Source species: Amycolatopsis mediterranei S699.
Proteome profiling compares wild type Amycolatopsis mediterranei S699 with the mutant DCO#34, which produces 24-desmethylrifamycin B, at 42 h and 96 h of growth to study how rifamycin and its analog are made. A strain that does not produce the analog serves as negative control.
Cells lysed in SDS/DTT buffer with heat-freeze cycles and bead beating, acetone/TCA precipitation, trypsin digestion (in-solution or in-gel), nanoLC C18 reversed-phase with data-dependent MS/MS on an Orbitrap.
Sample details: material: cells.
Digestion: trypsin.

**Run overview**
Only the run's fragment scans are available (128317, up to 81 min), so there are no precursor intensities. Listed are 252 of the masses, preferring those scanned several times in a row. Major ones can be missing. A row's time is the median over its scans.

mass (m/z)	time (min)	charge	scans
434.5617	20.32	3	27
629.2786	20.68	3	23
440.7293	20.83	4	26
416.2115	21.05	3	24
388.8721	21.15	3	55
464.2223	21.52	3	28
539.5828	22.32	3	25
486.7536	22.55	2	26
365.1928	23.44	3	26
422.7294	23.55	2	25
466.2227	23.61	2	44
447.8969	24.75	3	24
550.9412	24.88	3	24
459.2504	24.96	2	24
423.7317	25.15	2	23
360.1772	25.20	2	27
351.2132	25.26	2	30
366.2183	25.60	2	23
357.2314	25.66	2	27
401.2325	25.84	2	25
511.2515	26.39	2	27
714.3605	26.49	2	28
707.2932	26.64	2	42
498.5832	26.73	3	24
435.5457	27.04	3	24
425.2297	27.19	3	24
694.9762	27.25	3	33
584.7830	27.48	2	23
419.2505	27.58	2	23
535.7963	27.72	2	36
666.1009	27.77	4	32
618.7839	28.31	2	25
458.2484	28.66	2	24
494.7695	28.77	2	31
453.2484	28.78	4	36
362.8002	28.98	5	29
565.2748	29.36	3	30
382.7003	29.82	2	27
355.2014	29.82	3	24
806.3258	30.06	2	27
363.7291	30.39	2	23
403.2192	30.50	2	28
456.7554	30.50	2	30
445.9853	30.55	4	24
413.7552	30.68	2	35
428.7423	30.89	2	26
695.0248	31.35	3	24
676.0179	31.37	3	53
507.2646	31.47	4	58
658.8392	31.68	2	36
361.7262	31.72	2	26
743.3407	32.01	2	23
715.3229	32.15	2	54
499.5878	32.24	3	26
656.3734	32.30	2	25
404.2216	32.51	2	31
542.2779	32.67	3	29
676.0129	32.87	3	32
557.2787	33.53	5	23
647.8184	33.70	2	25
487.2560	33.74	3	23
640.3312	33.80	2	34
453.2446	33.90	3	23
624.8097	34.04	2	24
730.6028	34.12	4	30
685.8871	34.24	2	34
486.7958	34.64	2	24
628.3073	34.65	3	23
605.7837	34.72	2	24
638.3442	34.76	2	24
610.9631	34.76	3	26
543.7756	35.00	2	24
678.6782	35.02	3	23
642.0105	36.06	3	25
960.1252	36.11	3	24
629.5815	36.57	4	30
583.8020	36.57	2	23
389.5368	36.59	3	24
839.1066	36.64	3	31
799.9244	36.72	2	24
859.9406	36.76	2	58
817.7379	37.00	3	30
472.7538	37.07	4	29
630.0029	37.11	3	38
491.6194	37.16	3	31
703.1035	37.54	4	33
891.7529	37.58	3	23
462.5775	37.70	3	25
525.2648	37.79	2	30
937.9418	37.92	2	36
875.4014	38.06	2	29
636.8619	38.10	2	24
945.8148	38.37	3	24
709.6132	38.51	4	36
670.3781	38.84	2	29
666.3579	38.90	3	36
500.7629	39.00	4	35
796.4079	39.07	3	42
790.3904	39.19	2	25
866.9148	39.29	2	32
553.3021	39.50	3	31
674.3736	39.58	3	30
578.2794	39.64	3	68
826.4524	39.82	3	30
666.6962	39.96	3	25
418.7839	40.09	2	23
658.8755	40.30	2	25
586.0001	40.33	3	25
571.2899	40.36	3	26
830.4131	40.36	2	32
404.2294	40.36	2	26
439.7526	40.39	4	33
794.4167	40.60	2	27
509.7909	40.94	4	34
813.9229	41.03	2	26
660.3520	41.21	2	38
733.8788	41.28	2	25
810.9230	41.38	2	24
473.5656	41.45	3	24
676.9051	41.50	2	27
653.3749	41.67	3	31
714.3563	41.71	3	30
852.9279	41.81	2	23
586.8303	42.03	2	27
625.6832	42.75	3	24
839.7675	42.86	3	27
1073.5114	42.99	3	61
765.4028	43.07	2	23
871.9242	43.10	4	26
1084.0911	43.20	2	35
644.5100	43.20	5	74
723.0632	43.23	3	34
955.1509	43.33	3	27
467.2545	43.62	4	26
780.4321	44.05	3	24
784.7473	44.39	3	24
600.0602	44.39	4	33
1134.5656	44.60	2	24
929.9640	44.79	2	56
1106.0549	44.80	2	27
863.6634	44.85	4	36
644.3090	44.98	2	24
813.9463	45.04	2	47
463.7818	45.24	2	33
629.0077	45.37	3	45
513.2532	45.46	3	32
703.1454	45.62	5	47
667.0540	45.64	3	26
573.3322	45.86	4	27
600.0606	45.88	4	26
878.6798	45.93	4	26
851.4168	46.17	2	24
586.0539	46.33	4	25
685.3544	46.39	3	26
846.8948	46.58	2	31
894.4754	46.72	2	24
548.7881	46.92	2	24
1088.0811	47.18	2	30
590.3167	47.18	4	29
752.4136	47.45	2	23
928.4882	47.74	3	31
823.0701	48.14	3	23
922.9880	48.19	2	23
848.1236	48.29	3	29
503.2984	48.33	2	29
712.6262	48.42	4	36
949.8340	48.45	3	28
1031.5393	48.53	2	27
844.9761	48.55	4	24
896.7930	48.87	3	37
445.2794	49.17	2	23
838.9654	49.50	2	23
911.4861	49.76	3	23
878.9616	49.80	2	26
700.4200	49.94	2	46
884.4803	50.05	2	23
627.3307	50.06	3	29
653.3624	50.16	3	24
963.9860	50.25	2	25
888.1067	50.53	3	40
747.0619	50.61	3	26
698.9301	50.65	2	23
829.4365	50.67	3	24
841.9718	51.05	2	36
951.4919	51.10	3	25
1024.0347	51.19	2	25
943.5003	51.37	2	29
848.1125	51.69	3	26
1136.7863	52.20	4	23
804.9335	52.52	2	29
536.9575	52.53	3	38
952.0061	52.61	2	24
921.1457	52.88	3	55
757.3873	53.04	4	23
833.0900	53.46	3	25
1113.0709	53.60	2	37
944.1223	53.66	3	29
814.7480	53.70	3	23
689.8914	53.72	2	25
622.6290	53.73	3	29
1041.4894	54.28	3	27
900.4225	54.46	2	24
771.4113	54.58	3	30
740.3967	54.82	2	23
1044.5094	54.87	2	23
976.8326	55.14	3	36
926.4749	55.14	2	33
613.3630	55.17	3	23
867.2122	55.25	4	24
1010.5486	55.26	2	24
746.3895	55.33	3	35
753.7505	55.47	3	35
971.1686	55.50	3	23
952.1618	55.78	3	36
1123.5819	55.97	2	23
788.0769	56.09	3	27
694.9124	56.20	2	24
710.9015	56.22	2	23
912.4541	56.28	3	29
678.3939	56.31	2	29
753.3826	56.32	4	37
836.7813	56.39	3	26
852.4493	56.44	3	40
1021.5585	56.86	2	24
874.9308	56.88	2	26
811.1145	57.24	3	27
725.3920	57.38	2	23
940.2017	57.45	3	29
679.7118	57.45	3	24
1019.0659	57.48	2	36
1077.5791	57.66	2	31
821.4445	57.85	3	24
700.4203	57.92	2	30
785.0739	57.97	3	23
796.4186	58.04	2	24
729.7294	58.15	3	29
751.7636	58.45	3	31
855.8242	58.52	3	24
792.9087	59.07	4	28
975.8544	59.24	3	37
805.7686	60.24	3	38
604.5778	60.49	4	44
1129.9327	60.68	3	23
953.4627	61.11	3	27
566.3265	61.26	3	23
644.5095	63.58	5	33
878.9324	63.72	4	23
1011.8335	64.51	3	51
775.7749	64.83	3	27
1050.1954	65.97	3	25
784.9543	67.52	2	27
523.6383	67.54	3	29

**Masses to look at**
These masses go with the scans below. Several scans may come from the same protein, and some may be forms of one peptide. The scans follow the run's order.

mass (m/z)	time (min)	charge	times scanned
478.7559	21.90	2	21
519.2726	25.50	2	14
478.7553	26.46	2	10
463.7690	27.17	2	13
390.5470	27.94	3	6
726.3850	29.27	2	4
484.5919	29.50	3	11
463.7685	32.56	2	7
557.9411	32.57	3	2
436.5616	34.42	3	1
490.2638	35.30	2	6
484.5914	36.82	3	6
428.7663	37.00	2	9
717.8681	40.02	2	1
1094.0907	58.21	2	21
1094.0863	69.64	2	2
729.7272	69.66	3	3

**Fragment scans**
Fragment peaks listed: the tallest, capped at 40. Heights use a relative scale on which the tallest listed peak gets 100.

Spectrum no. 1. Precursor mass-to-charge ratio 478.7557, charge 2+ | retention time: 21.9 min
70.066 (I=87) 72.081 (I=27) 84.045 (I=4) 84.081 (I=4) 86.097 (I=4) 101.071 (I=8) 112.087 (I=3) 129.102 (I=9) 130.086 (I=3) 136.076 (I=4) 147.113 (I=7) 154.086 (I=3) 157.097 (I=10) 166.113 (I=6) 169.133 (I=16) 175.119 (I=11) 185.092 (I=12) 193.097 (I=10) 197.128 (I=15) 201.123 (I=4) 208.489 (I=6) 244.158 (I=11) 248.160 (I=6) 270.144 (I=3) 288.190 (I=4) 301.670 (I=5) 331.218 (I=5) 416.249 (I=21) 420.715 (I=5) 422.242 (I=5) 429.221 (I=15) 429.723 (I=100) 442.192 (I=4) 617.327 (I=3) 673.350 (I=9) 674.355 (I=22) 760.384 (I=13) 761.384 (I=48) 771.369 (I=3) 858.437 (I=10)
Call: VPSGAEPATK, probability 99%
Ions assigned: [(70.066, "P immonium"), (72.081, "V immonium"), (416.249, "y4"), (169.133, "a2"), (197.128, "b2"), (429.221, "y9 2+"), (760.384, "y8"), (185.092, "int PS"), (157.097, "int PS-CO"), (673.350, "y7"), (129.102, "y1-H2O"), (147.113, "y1"), (248.160, "y2"), (84.081, "K-NH3 immonium"), (84.045, "E-H2O immonium"), (442.192, "int PSGAE"), (130.086, "y1-NH3"), (270.144, "int PAT")]

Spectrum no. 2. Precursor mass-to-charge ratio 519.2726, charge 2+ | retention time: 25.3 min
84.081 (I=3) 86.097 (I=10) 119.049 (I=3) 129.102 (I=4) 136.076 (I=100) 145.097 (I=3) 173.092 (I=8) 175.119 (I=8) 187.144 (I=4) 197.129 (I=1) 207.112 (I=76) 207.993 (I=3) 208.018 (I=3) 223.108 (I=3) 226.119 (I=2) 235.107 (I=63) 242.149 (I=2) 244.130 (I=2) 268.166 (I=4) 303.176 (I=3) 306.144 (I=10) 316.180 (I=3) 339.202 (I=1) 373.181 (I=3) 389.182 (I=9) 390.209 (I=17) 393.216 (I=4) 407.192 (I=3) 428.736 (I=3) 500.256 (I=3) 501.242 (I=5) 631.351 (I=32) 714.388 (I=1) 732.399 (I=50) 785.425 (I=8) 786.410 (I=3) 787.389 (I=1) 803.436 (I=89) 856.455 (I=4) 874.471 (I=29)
Call: YAATIQSQR, probability 99%
Ions assigned: [(136.076, "Y immonium"), (803.436, "y7"), (207.112, "a2"), (235.107, "b2"), (732.399, "y6"), (631.351, "y5"), (874.471, "y8"), (390.209, "y3"), (306.144, "b3"), (86.097, "L/I immonium"), (389.182, "b4-H2O"), (785.425, "y7-H2O"), (173.092, "int AT"), (175.119, "y1"), (501.242, "y4-NH3"), (393.216, "y7-H2O 2+"), (856.455, "y8-H2O"), (407.192, "b4"), (786.410, "y7-NH3"), (428.736, "y8-H2O 2+"), (500.256, "y4-H2O"), (303.176, "y2"), (145.097, "int AT-CO"), (373.181, "y3-NH3"), (316.180, "y5 2+"), (244.130, "int AAT"), (226.119, "int AAT-H2O"), (242.149, "int IQ"), (714.388, "y6-H2O")]

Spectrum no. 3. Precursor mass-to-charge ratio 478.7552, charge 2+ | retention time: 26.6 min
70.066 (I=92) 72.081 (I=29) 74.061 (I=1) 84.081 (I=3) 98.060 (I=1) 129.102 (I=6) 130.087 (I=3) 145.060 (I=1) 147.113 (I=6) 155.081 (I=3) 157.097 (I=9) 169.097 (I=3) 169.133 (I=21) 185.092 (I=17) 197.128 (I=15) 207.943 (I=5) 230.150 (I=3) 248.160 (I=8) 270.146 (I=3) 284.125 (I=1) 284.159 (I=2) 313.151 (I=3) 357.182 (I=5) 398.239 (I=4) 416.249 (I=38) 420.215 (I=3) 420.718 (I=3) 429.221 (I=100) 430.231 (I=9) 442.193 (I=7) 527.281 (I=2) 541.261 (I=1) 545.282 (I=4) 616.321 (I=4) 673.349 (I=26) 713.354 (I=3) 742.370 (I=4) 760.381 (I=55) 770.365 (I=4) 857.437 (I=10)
The same precursor as scan 1, but 5 min later. Recurring here: that scan's b2, y1, y2, y4, y7, y8 and y9 2+.
Call: VPSGAEPATK, probability 99%
Ions assigned: [(429.221, "y9 2+"), (70.066, "P immonium"), (760.381, "y8"), (416.249, "y4"), (72.081, "V immonium"), (673.349, "y7"), (169.133, "a2"), (185.092, "int PS"), (197.128, "b2"), (857.437, "y9"), (157.097, "int PS-CO"), (248.160, "y2"), (442.193, "int PSGAE"), (147.113, "y1"), (129.102, "y1-H2O"), (398.239, "y4-H2O"), (742.370, "y8-H2O"), (84.081, "K-NH3 immonium"), (230.150, "y2-H2O"), (420.718, "y9-H2O 2+ 13C"), (169.097, "int PA"), (270.146, "int PAT"), (420.215, "y9-H2O 2+"), (313.151, "int PSGA"), (130.087, "y1-NH3"), (284.159, "b3"), (527.281, "y5-H2O"), (74.061, "T immonium"), (145.060, "int SG"), (541.261, "b6")]

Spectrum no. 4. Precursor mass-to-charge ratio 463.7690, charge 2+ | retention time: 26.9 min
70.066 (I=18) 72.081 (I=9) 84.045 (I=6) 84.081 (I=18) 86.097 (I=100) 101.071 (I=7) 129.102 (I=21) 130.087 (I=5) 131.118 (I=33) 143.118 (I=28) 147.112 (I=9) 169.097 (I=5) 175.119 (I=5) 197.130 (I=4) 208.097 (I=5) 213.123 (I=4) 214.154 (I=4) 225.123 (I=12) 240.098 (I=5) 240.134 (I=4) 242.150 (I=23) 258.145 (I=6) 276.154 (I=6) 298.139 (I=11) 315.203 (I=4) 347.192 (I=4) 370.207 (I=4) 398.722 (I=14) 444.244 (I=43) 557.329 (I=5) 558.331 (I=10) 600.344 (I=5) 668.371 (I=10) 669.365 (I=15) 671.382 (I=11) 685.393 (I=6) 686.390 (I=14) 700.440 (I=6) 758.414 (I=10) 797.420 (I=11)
Call: LQQLPAEK, probability 99%
Ions assigned: [(86.097, "L/I immonium"), (444.244, "y4"), (242.150, "b2"), (129.102, "y1-H2O"), (70.066, "P immonium"), (84.081, "K-NH3 immonium"), (225.123, "b2-NH3"), (298.139, "int PAE"), (147.112, "y1"), (101.071, "Q immonium"), (258.145, "y2-H2O"), (685.393, "y6"), (276.154, "y2"), (84.045, "E-H2O immonium"), (557.329, "y5"), (169.097, "int PA"), (130.087, "y1-NH3"), (370.207, "b3"), (347.192, "y3"), (214.154, "a2")]

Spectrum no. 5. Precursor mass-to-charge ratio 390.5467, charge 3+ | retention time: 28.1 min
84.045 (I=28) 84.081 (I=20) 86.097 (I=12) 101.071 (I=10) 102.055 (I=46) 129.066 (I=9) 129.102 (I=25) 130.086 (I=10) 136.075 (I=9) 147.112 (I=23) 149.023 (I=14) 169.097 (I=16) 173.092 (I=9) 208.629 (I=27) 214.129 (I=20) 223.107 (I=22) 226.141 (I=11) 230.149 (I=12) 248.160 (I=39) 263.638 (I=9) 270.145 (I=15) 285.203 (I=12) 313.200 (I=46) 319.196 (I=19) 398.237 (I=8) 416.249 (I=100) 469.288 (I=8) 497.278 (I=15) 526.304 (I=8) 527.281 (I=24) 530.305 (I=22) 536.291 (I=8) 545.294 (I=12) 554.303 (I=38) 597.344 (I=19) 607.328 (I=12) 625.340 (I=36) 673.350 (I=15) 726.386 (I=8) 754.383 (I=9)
Relative to scan 1, this peptide measures about 213.12 Da heavier. Shared peaks include that scan's y1, y2, y4 and y7.
Call: GRVPSGAEPATK, probability 99%
Ions assigned: [(416.249, "y4"), (102.055, "E immonium"), (313.200, "b3"), (248.160, "y2"), (554.303, "b6"), (625.340, "b7"), (84.045, "E-H2O immonium"), (208.629, "y4 2+"), (129.102, "y1-H2O"), (527.281, "y5-H2O"), (147.112, "y1"), (214.129, "b2"), (84.081, "K-NH3 immonium"), (319.196, "y3"), (597.344, "a7"), (169.097, "int PA"), (270.145, "int PAT"), (673.350, "y7"), (497.278, "b5"), (607.328, "b7-H2O"), (230.149, "y2-H2O"), (285.203, "a3"), (545.294, "y5"), (101.071, "int GA-CO"), (130.086, "y1-NH3"), (754.383, "b8"), (129.066, "int GA"), (173.092, "int AT"), (398.237, "y4-H2O"), (469.288, "a5"), (536.291, "b6-H2O"), (526.304, "a6"), (726.386, "a8")]

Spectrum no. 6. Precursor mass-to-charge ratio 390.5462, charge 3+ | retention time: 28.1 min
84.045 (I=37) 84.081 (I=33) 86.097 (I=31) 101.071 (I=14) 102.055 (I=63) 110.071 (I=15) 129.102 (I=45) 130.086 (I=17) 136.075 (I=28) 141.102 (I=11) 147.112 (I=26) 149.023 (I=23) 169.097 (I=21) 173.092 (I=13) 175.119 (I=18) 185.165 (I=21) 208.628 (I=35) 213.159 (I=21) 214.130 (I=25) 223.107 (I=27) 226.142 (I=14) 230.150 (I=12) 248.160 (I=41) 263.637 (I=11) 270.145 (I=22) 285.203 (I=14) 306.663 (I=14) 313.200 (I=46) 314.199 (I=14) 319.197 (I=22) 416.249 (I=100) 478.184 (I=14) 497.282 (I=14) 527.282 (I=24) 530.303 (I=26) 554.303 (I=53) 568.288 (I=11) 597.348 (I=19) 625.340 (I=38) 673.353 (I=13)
Same precursor as scan 5 and at about the same time. Recurring here: scan 5's b6, b7, y1, y2, y3, y4, y4 2+ and y7.
Call: GRVPSGAEPATK, probability 99%
Ions assigned: [(416.249, "y4"), (102.055, "E immonium"), (554.303, "b6"), (313.200, "b3"), (129.102, "y1-H2O"), (248.160, "y2"), (625.340, "b7"), (84.045, "E-H2O immonium"), (208.628, "y4 2+"), (84.081, "K-NH3 immonium"), (147.112, "y1"), (214.130, "b2"), (527.282, "y5-H2O"), (319.197, "y3"), (270.145, "int PAT"), (169.097, "int PA"), (597.348, "a7"), (130.086, "y1-NH3"), (497.282, "b5"), (285.203, "a3"), (173.092, "int AT"), (673.353, "y7"), (230.150, "y2-H2O"), (141.102, "int PA-CO")]

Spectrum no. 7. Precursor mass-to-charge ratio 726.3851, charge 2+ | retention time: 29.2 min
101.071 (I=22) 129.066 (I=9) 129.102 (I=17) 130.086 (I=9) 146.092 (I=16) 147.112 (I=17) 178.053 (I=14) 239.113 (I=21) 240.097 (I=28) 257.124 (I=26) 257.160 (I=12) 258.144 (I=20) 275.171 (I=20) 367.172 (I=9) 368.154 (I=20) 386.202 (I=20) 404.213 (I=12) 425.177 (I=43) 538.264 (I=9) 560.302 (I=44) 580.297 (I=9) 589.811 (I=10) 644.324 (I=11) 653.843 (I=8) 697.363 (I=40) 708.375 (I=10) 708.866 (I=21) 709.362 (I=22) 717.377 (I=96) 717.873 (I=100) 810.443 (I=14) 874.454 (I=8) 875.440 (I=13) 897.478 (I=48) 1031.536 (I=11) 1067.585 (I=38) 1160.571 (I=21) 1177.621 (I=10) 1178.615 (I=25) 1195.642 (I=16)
Call: QQQGLSLHGVEQK, probability 99%
Ions assigned: [(717.873, "prec-NH3 2+"), (717.377, "prec-H2O 2+"), (897.478, "y8"), (560.302, "y5"), (425.177, "b4-NH3"), (697.363, "y6"), (1067.585, "y10"), (240.097, "b2-NH3"), (257.124, "b2"), (1178.615, "y11-NH3"), (101.071, "a1"), (1160.571, "b11-NH3"), (239.113, "b2-H2O"), (258.144, "y2-NH3"), (275.171, "y2"), (386.202, "y3-H2O"), (368.154, "b3-NH3"), (129.102, "y1-H2O"), (147.112, "y1"), (1195.642, "y11"), (810.443, "y7"), (875.440, "b8-NH3"), (257.160, "y2-H2O"), (404.213, "y3"), (644.324, "b12-H2O 2+"), (589.811, "y11-NH3 2+"), (1177.621, "y11-H2O"), (580.297, "b11-H2O 2+"), (538.264, "b5-NH3"), (130.086, "y1-NH3"), (367.172, "b3-H2O"), (653.843, "y12-NH3 2+"), (874.454, "b8-H2O")]

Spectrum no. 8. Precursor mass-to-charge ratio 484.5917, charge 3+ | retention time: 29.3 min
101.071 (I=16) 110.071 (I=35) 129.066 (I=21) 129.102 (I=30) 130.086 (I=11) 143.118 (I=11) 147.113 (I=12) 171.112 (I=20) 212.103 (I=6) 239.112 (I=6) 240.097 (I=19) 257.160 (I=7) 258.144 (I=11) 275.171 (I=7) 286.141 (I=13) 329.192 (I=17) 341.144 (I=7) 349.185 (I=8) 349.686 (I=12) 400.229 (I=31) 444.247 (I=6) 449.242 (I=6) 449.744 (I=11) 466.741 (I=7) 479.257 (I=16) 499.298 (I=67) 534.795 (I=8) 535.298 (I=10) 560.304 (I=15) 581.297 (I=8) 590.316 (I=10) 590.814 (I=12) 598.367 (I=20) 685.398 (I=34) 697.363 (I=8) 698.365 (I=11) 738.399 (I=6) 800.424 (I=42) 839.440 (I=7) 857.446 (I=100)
Same neutral mass as scan 7, at another charge and at about the same time. Recurring here: scan 7's y1, y2, y5 and y6.
Call: QQQGLSLHGVEQK, probability 90%
Ions assigned: [(110.071, "H immonium"), (129.102, "y1-H2O"), (240.097, "b2-NH3"), (101.071, "a1"), (560.304, "y5"), (286.141, "int GVE"), (147.113, "y1"), (258.144, "y2-NH3"), (130.086, "y1-NH3"), (697.363, "y6"), (349.185, "y6 2+"), (275.171, "y2"), (257.160, "y2-H2O"), (239.112, "b2-H2O"), (449.242, "y8 2+")]

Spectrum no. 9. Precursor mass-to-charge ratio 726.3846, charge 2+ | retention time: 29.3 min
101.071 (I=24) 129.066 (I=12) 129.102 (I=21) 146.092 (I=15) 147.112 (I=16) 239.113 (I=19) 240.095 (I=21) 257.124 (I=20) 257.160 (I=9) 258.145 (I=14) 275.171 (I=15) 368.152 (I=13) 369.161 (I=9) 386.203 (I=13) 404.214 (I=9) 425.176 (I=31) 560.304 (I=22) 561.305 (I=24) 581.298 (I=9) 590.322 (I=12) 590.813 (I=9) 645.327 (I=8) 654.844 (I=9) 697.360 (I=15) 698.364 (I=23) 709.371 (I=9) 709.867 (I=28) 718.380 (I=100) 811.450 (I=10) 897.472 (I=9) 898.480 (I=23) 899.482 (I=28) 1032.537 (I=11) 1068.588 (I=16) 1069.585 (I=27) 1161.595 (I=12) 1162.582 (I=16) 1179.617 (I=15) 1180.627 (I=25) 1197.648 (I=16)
The same precursor as scan 7 and at about the same time. Shared peaks include scan 7's b2, y1, y2, y3, y5, y6 and y8.
Call: QQQGLSLHGVEQK, probability 99%
Ions assigned: [(425.176, "b4-NH3"), (101.071, "a1"), (560.304, "y5"), (240.095, "b2-NH3"), (129.102, "y1-H2O"), (257.124, "b2"), (239.113, "b2-H2O"), (147.112, "y1"), (697.360, "y6"), (275.171, "y2"), (258.145, "y2-NH3"), (368.152, "b3-NH3"), (386.203, "y3-H2O"), (257.160, "y2-H2O"), (897.472, "y8"), (404.214, "y3")]

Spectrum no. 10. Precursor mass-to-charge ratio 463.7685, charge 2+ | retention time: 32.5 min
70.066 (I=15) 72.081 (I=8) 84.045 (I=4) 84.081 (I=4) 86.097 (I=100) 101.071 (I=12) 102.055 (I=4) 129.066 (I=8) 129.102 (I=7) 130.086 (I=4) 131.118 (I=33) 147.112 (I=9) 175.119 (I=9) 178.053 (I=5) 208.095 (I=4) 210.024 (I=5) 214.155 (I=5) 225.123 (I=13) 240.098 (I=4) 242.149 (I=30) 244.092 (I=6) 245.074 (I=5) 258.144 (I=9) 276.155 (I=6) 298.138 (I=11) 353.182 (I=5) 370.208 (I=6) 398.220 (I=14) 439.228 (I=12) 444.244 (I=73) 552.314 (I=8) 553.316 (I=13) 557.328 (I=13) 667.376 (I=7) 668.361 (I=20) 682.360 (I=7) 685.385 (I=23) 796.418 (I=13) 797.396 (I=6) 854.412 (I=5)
Same precursor as scan 4, but 6 min later. Shared peaks include scan 4's b2, b3, y1, y2, y4, y5 and y6.
Call: LQQLPAEK, probability 99%
Ions assigned: [(86.097, "L/I immonium"), (444.244, "y4"), (242.149, "b2"), (685.385, "y6"), (668.361, "y6-NH3"), (70.066, "P immonium"), (398.220, "y7-H2O 2+"), (557.328, "y5"), (225.123, "b2-NH3"), (796.418, "y7-NH3"), (101.071, "Q immonium"), (298.138, "int PAE"), (258.144, "y2-H2O"), (147.112, "y1"), (667.376, "y6-H2O"), (129.102, "y1-H2O"), (370.208, "b3"), (276.155, "y2"), (353.182, "b3-NH3"), (214.155, "a2"), (84.045, "E-H2O immonium"), (84.081, "K-NH3 immonium"), (130.086, "y1-NH3"), (102.055, "E immonium")]

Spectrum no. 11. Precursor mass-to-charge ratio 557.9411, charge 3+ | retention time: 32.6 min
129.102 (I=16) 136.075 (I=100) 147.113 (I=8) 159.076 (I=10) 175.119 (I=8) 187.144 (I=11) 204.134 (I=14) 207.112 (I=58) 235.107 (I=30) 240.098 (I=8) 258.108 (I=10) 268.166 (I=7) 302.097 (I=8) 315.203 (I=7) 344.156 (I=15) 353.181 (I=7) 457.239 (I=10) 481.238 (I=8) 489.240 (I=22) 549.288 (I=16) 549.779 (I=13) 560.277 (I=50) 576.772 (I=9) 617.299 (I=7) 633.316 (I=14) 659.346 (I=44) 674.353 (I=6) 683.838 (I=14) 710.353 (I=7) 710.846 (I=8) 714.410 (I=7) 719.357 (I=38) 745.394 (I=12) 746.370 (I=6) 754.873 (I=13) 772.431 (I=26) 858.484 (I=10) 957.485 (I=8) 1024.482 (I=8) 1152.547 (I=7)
Compared with scan 2, the neutral mass is about 634.27 Da heavier. Shared peaks include that scan's b2. Shifted by that mass, divided by the ion's charge: scan 2's y3 to 1024.482 (y9 here), y5 2+ to 633.316 (y11 2+ here).
Call: YAATIQSQRGDYNGK, probability 99%
Ions assigned: [(136.075, "Y immonium"), (207.112, "a2"), (719.357, "y13 2+"), (235.107, "b2"), (129.102, "y1-H2O"), (344.156, "int QSQ"), (204.134, "y2"), (683.838, "y12 2+"), (633.316, "y11 2+"), (754.873, "y14 2+"), (457.239, "int IQSQ"), (576.772, "y10 2+"), (710.846, "y13-NH3 2+"), (147.113, "y1"), (1024.482, "y9"), (481.238, "y4"), (1152.547, "y10"), (710.353, "y13-H2O 2+"), (746.370, "y14-NH3 2+")]

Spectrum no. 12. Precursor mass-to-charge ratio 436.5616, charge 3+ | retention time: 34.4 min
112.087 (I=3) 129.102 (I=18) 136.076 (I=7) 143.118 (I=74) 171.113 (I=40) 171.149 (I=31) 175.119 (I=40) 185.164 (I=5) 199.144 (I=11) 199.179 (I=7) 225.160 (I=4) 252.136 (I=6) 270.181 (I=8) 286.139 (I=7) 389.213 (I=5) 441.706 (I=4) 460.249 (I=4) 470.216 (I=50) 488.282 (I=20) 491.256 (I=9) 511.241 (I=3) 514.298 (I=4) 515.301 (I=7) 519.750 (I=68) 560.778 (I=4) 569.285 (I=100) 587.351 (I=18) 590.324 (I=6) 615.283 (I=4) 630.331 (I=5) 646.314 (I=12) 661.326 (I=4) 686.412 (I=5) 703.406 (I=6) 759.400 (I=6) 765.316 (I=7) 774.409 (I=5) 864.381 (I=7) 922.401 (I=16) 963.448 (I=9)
Call: AVVVGSYERGDR, probability 99%
Ions assigned: [(569.285, "y10 2+"), (143.118, "a2"), (519.750, "y9 2+"), (470.216, "y8 2+"), (171.113, "b2"), (175.119, "y1"), (171.149, "int VV-CO"), (922.401, "y8-NH3"), (199.144, "int VV"), (270.181, "b3"), (136.076, "Y immonium"), (252.136, "y4 2+"), (615.283, "y5-NH3"), (441.706, "y7 2+"), (112.087, "R-NH3 immonium"), (511.241, "y9-NH3 2+")]

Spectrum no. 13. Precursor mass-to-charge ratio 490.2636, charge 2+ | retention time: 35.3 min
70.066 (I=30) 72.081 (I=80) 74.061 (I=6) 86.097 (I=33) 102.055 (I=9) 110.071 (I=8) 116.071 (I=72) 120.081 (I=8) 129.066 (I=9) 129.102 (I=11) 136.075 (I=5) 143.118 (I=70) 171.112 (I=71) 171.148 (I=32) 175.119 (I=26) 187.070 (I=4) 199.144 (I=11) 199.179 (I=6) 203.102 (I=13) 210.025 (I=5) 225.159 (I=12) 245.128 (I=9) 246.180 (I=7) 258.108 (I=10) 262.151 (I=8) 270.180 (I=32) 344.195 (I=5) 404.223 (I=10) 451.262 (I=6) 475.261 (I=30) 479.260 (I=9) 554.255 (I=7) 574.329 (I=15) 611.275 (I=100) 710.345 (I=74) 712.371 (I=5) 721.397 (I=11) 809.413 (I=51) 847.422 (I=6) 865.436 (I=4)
Compared with scan 12, this peptide measures about 328.15 Da lighter. Shared peaks include scan 12's b2, b3 and y1.
Call: AVVVGSYER, probability 99%
Ions assigned: [(611.275, "y5"), (72.081, "V immonium"), (710.345, "y6"), (171.112, "b2"), (143.118, "a2"), (809.413, "y7"), (171.148, "int VV-CO"), (270.180, "b3"), (175.119, "y1"), (199.144, "int VV"), (102.055, "E immonium"), (554.255, "y4"), (136.075, "Y immonium")]

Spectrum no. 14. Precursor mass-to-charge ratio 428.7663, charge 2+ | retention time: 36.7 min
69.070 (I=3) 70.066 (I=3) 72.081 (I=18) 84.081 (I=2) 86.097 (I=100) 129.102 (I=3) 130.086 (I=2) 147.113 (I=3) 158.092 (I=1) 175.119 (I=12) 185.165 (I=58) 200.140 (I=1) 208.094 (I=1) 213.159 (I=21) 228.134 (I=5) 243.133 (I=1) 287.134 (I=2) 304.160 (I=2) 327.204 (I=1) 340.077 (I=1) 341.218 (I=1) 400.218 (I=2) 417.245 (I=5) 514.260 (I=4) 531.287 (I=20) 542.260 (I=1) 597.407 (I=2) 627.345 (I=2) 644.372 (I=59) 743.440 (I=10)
Call: IVINLER, probability 99%
Ions assigned: [(86.097, "L/I immonium"), (644.372, "y5"), (185.165, "a2"), (213.159, "b2"), (531.287, "y4"), (72.081, "V immonium"), (175.119, "y1"), (743.440, "y6"), (228.134, "int IN"), (417.245, "y3"), (514.260, "y4-NH3"), (304.160, "y2"), (400.218, "y3-NH3"), (627.345, "y5-NH3"), (287.134, "y2-NH3"), (200.140, "int IN-CO"), (158.092, "y1-NH3"), (341.218, "int INL"), (327.204, "int VIN"), (243.133, "int LE")]

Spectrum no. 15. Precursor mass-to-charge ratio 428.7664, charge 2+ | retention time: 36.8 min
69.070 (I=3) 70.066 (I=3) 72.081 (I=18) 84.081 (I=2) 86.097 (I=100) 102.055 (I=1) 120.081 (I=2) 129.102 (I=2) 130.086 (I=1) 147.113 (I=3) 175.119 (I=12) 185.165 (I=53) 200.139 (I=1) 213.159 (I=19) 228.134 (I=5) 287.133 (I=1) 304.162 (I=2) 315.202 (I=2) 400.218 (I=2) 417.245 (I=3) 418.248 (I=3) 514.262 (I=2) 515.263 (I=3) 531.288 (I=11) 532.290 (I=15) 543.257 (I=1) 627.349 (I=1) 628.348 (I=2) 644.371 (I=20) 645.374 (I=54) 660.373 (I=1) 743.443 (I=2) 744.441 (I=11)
The same precursor as scan 14 and at about the same time. Recurring here: that scan's b2, y1, y2, y3, y4, y5 and y6.
Call: IVINLER, probability 99%
Ions assigned: [(86.097, "L/I immonium"), (185.165, "a2"), (644.371, "y5"), (213.159, "b2"), (72.081, "V immonium"), (175.119, "y1"), (531.288, "y4"), (228.134, "int IN"), (417.245, "y3"), (514.262, "y4-NH3"), (743.443, "y6"), (304.162, "y2"), (400.218, "y3-NH3"), (200.139, "int IN-CO"), (287.133, "y2-NH3"), (627.349, "y5-NH3"), (102.055, "E immonium")]

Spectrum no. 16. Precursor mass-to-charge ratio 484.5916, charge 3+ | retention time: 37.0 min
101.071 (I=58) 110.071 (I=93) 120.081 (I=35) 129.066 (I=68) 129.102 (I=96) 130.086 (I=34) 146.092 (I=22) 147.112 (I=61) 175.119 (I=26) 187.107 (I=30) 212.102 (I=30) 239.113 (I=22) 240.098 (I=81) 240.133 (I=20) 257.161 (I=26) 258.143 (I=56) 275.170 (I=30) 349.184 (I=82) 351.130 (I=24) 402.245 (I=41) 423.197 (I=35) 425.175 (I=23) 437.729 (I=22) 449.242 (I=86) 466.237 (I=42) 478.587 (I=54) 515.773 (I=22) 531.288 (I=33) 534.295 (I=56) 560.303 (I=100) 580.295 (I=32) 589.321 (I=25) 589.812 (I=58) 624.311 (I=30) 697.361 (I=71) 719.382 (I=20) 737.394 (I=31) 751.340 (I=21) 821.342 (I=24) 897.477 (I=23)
Same precursor as scan 8, but 8 min later. Shared peaks include that scan's y1, y2, y5, y6, y6 2+ and y8 2+.
Call: QQQGLSLHGVEQK, probability 99%
Ions assigned: [(560.303, "y5"), (129.102, "y1-H2O"), (110.071, "H immonium"), (449.242, "y8 2+"), (349.184, "y6 2+"), (240.098, "b2-NH3"), (697.361, "y6"), (147.112, "y1"), (589.812, "y11-NH3 2+"), (101.071, "a1"), (534.295, "y10 2+"), (258.143, "y2-NH3"), (478.587, "prec-H2O 3+"), (466.237, "b9-H2O 2+"), (423.197, "int HGVE"), (130.086, "y1-NH3"), (580.295, "b11-H2O 2+"), (737.394, "b7-H2O"), (275.170, "y2"), (624.311, "b6-H2O"), (257.161, "y2-H2O"), (589.321, "y11-H2O 2+"), (897.477, "y8"), (425.175, "b4-NH3"), (437.729, "b8-H2O 2+"), (239.113, "b2-H2O"), (515.773, "b10-H2O 2+")]

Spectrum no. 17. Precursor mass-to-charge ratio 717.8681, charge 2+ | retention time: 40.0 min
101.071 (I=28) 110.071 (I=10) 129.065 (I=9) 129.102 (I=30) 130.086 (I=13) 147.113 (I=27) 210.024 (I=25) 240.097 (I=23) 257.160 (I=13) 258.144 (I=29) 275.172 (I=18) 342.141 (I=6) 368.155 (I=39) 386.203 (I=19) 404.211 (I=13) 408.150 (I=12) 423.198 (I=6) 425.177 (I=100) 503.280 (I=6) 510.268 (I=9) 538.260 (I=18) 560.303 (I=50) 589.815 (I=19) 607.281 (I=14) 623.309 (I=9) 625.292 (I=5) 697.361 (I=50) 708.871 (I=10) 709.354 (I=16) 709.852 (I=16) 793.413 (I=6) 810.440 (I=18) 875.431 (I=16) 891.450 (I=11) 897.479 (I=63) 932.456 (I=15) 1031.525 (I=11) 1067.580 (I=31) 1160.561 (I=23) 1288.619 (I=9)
Relative to scan 16, this peptide measures about 17.03 Da lighter. The peaks in common include scan 16's y1, y2, y5, y6 and y8.
Call: [-17.0265]-QQQGLSLHGVEQK, probability 99%
Ions assigned: [(425.177, "b4"), (897.479, "y8"), (560.303, "y5"), (697.361, "y6"), (368.155, "b3"), (1067.580, "y10"), (129.102, "y1-H2O"), (258.144, "y2-NH3"), (101.071, "Q immonium"), (147.113, "y1"), (240.097, "b2"), (1160.561, "b11"), (589.815, "y11-NH3 2+"), (386.203, "y3-H2O"), (538.260, "b5"), (275.172, "y2"), (810.440, "y7"), (709.852, "prec-NH3 2+ 13C"), (709.354, "prec-NH3 2+"), (875.431, "b8"), (932.456, "b9"), (607.281, "b6-H2O"), (404.211, "y3"), (130.086, "y1-NH3"), (257.160, "y2-H2O"), (408.150, "b4-NH3"), (1031.525, "b10"), (110.071, "H immonium"), (708.871, "prec-H2O 2+"), (1288.619, "b12"), (510.268, "a5"), (503.280, "y4"), (793.413, "y7-NH3"), (423.198, "int HGVE"), (625.292, "b6")]

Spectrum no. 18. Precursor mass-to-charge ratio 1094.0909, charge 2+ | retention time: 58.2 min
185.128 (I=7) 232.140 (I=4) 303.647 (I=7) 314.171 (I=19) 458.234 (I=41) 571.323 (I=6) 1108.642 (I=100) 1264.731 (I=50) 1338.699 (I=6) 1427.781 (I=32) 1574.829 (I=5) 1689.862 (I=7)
Call: LAELADFYGVPVVELLPEGR, probability 99%
Ions assigned: [(1108.642, "y10"), (1264.731, "y12"), (458.234, "y4"), (1427.781, "y13"), (314.171, "b3"), (185.128, "b2"), (1689.862, "y15"), (571.323, "y5"), (1574.829, "y14"), (232.140, "y2")]

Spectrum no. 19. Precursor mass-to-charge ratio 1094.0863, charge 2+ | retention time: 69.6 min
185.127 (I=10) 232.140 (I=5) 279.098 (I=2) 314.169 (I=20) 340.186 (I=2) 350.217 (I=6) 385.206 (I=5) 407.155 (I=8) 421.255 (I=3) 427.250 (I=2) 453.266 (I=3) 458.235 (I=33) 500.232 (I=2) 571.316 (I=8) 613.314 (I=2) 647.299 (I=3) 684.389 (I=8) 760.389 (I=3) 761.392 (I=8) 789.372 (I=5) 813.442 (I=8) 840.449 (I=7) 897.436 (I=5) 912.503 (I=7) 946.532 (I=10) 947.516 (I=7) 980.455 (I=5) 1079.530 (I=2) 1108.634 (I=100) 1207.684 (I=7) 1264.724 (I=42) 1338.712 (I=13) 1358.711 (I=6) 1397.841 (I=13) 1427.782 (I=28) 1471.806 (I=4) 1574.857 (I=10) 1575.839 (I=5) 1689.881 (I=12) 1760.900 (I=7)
Same precursor as scan 18, but 11 min later. Recurring here: that scan's y2, y4, y5, y10, y12, y13, y14 and y15.
Call: LAELADFYGVPVVELLPEGR, probability 99%
Ions assigned: [(1108.634, "y10"), (1264.724, "y12"), (458.235, "y4"), (1427.782, "y13"), (314.169, "b3"), (1689.881, "y15"), (185.127, "b2"), (1574.857, "y14"), (571.316, "y5"), (813.442, "y7"), (684.389, "y6"), (1760.900, "y16"), (912.503, "y8"), (1207.684, "y11"), (232.140, "y2"), (385.206, "int AELA"), (980.455, "b9"), (453.266, "int ELLP"), (760.389, "b7"), (1079.530, "b10"), (427.250, "b4"), (613.314, "b6"), (340.186, "int LPE")]

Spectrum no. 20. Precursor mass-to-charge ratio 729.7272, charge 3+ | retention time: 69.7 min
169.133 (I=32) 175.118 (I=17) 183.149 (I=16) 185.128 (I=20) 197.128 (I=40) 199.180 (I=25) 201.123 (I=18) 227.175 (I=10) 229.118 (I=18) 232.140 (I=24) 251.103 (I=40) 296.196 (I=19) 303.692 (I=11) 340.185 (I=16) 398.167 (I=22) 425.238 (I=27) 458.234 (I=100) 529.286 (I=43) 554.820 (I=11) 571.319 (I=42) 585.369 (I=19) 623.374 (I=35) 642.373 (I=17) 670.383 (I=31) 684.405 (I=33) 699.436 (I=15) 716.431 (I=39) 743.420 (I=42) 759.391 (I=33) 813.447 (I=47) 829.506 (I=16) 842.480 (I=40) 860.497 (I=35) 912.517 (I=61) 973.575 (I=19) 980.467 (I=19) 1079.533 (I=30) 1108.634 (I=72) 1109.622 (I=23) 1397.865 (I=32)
Same neutral mass as scan 19, at another charge and at about the same time. Shared peaks include scan 19's b10, y2, y4, y5, y6, y7, y8 and y10.
Call: LAELADFYGVPVVELLPEGR, probability 99%
Ions assigned: [(458.234, "y4"), (1108.634, "y10"), (912.517, "y8"), (813.447, "y7"), (571.319, "y5"), (684.405, "y6"), (1079.533, "b10"), (425.238, "int PVVE"), (232.140, "y2"), (185.128, "b2"), (980.467, "b9"), (296.196, "int VPV"), (175.118, "y1"), (340.185, "int LPE"), (554.820, "y10 2+")]

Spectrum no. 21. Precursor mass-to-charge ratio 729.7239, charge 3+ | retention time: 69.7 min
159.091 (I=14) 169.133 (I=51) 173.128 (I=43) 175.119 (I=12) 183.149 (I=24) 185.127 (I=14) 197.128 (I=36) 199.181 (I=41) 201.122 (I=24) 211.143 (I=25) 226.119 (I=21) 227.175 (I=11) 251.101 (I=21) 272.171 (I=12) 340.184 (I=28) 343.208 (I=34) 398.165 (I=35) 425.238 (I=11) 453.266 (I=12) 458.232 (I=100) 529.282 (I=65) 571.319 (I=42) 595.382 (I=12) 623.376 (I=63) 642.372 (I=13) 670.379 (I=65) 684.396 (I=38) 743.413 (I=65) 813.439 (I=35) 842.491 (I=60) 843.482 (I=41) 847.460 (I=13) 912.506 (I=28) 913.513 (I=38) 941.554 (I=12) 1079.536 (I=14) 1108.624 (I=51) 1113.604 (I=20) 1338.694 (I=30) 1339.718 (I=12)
The same neutral mass as scan 19, in a different charge state and at about the same time. Shared peaks include scan 19's b2, b10, y4, y5, y6, y7, y8 and y10.
Call: LAELADFYGVPVVELLPEGR, probability 90%
Ions assigned: [(458.232, "y4"), (1108.624, "y10"), (571.319, "y5"), (684.396, "y6"), (813.439, "y7"), (340.184, "int LPE"), (912.506, "y8"), (185.127, "b2"), (1079.536, "b10"), (453.266, "int ELLP"), (175.119, "y1"), (425.238, "int PVVE")]

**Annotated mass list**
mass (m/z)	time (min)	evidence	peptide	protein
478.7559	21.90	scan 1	VPSGAEPATK	XRE family transcriptional regulator (A0A9R0U857)
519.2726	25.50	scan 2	YAATIQSQR	XRE family transcriptional regulator (A0A9R0U857)
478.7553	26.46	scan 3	VPSGAEPATK	XRE family transcriptional regulator (A0A9R0U857)
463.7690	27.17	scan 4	LQQLPAEK	XRE family transcriptional regulator (A0A9R0U857)
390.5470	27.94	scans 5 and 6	GRVPSGAEPATK	XRE family transcriptional regulator (A0A9R0U857)
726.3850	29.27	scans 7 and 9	QQQGLSLHGVEQK	XRE family transcriptional regulator (A0A9R0U857)
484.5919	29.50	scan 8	QQQGLSLHGVEQK	XRE family transcriptional regulator (A0A9R0U857)
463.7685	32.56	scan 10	LQQLPAEK	XRE family transcriptional regulator (A0A9R0U857)
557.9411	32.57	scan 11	YAATIQSQRGDYNGK	XRE family transcriptional regulator (A0A9R0U857)
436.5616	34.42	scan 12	AVVVGSYERGDR	XRE family transcriptional regulator (A0A9R0U857)
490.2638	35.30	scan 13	AVVVGSYER	XRE family transcriptional regulator (A0A9R0U857)
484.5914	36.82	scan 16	QQQGLSLHGVEQK	XRE family transcriptional regulator (A0A9R0U857)
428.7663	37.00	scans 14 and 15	IVINLER	XRE family transcriptional regulator (A0A9R0U857)
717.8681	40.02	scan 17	[-17.0265]-QQQGLSLHGVEQK	XRE family transcriptional regulator (A0A9R0U857)
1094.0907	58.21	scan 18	LAELADFYGVPVVELLPEGR	XRE family transcriptional regulator (A0A9R0U857)
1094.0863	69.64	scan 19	LAELADFYGVPVVELLPEGR	XRE family transcriptional regulator (A0A9R0U857)
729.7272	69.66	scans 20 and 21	LAELADFYGVPVVELLPEGR	XRE family transcriptional regulator (A0A9R0U857)

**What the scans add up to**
- Scans 1, 2, 3, 4, 5, 6, 7, 8, 9, 10, 11, 12, 13, 14, 15, 16, 17, 18, 19, 20 and 21: 10 peptides of XRE family transcriptional regulator (RAM_13950, A0A9R0U857). These scans cover residues 17-29, 36-47, 54-98 and 105-119 of its 162 residues.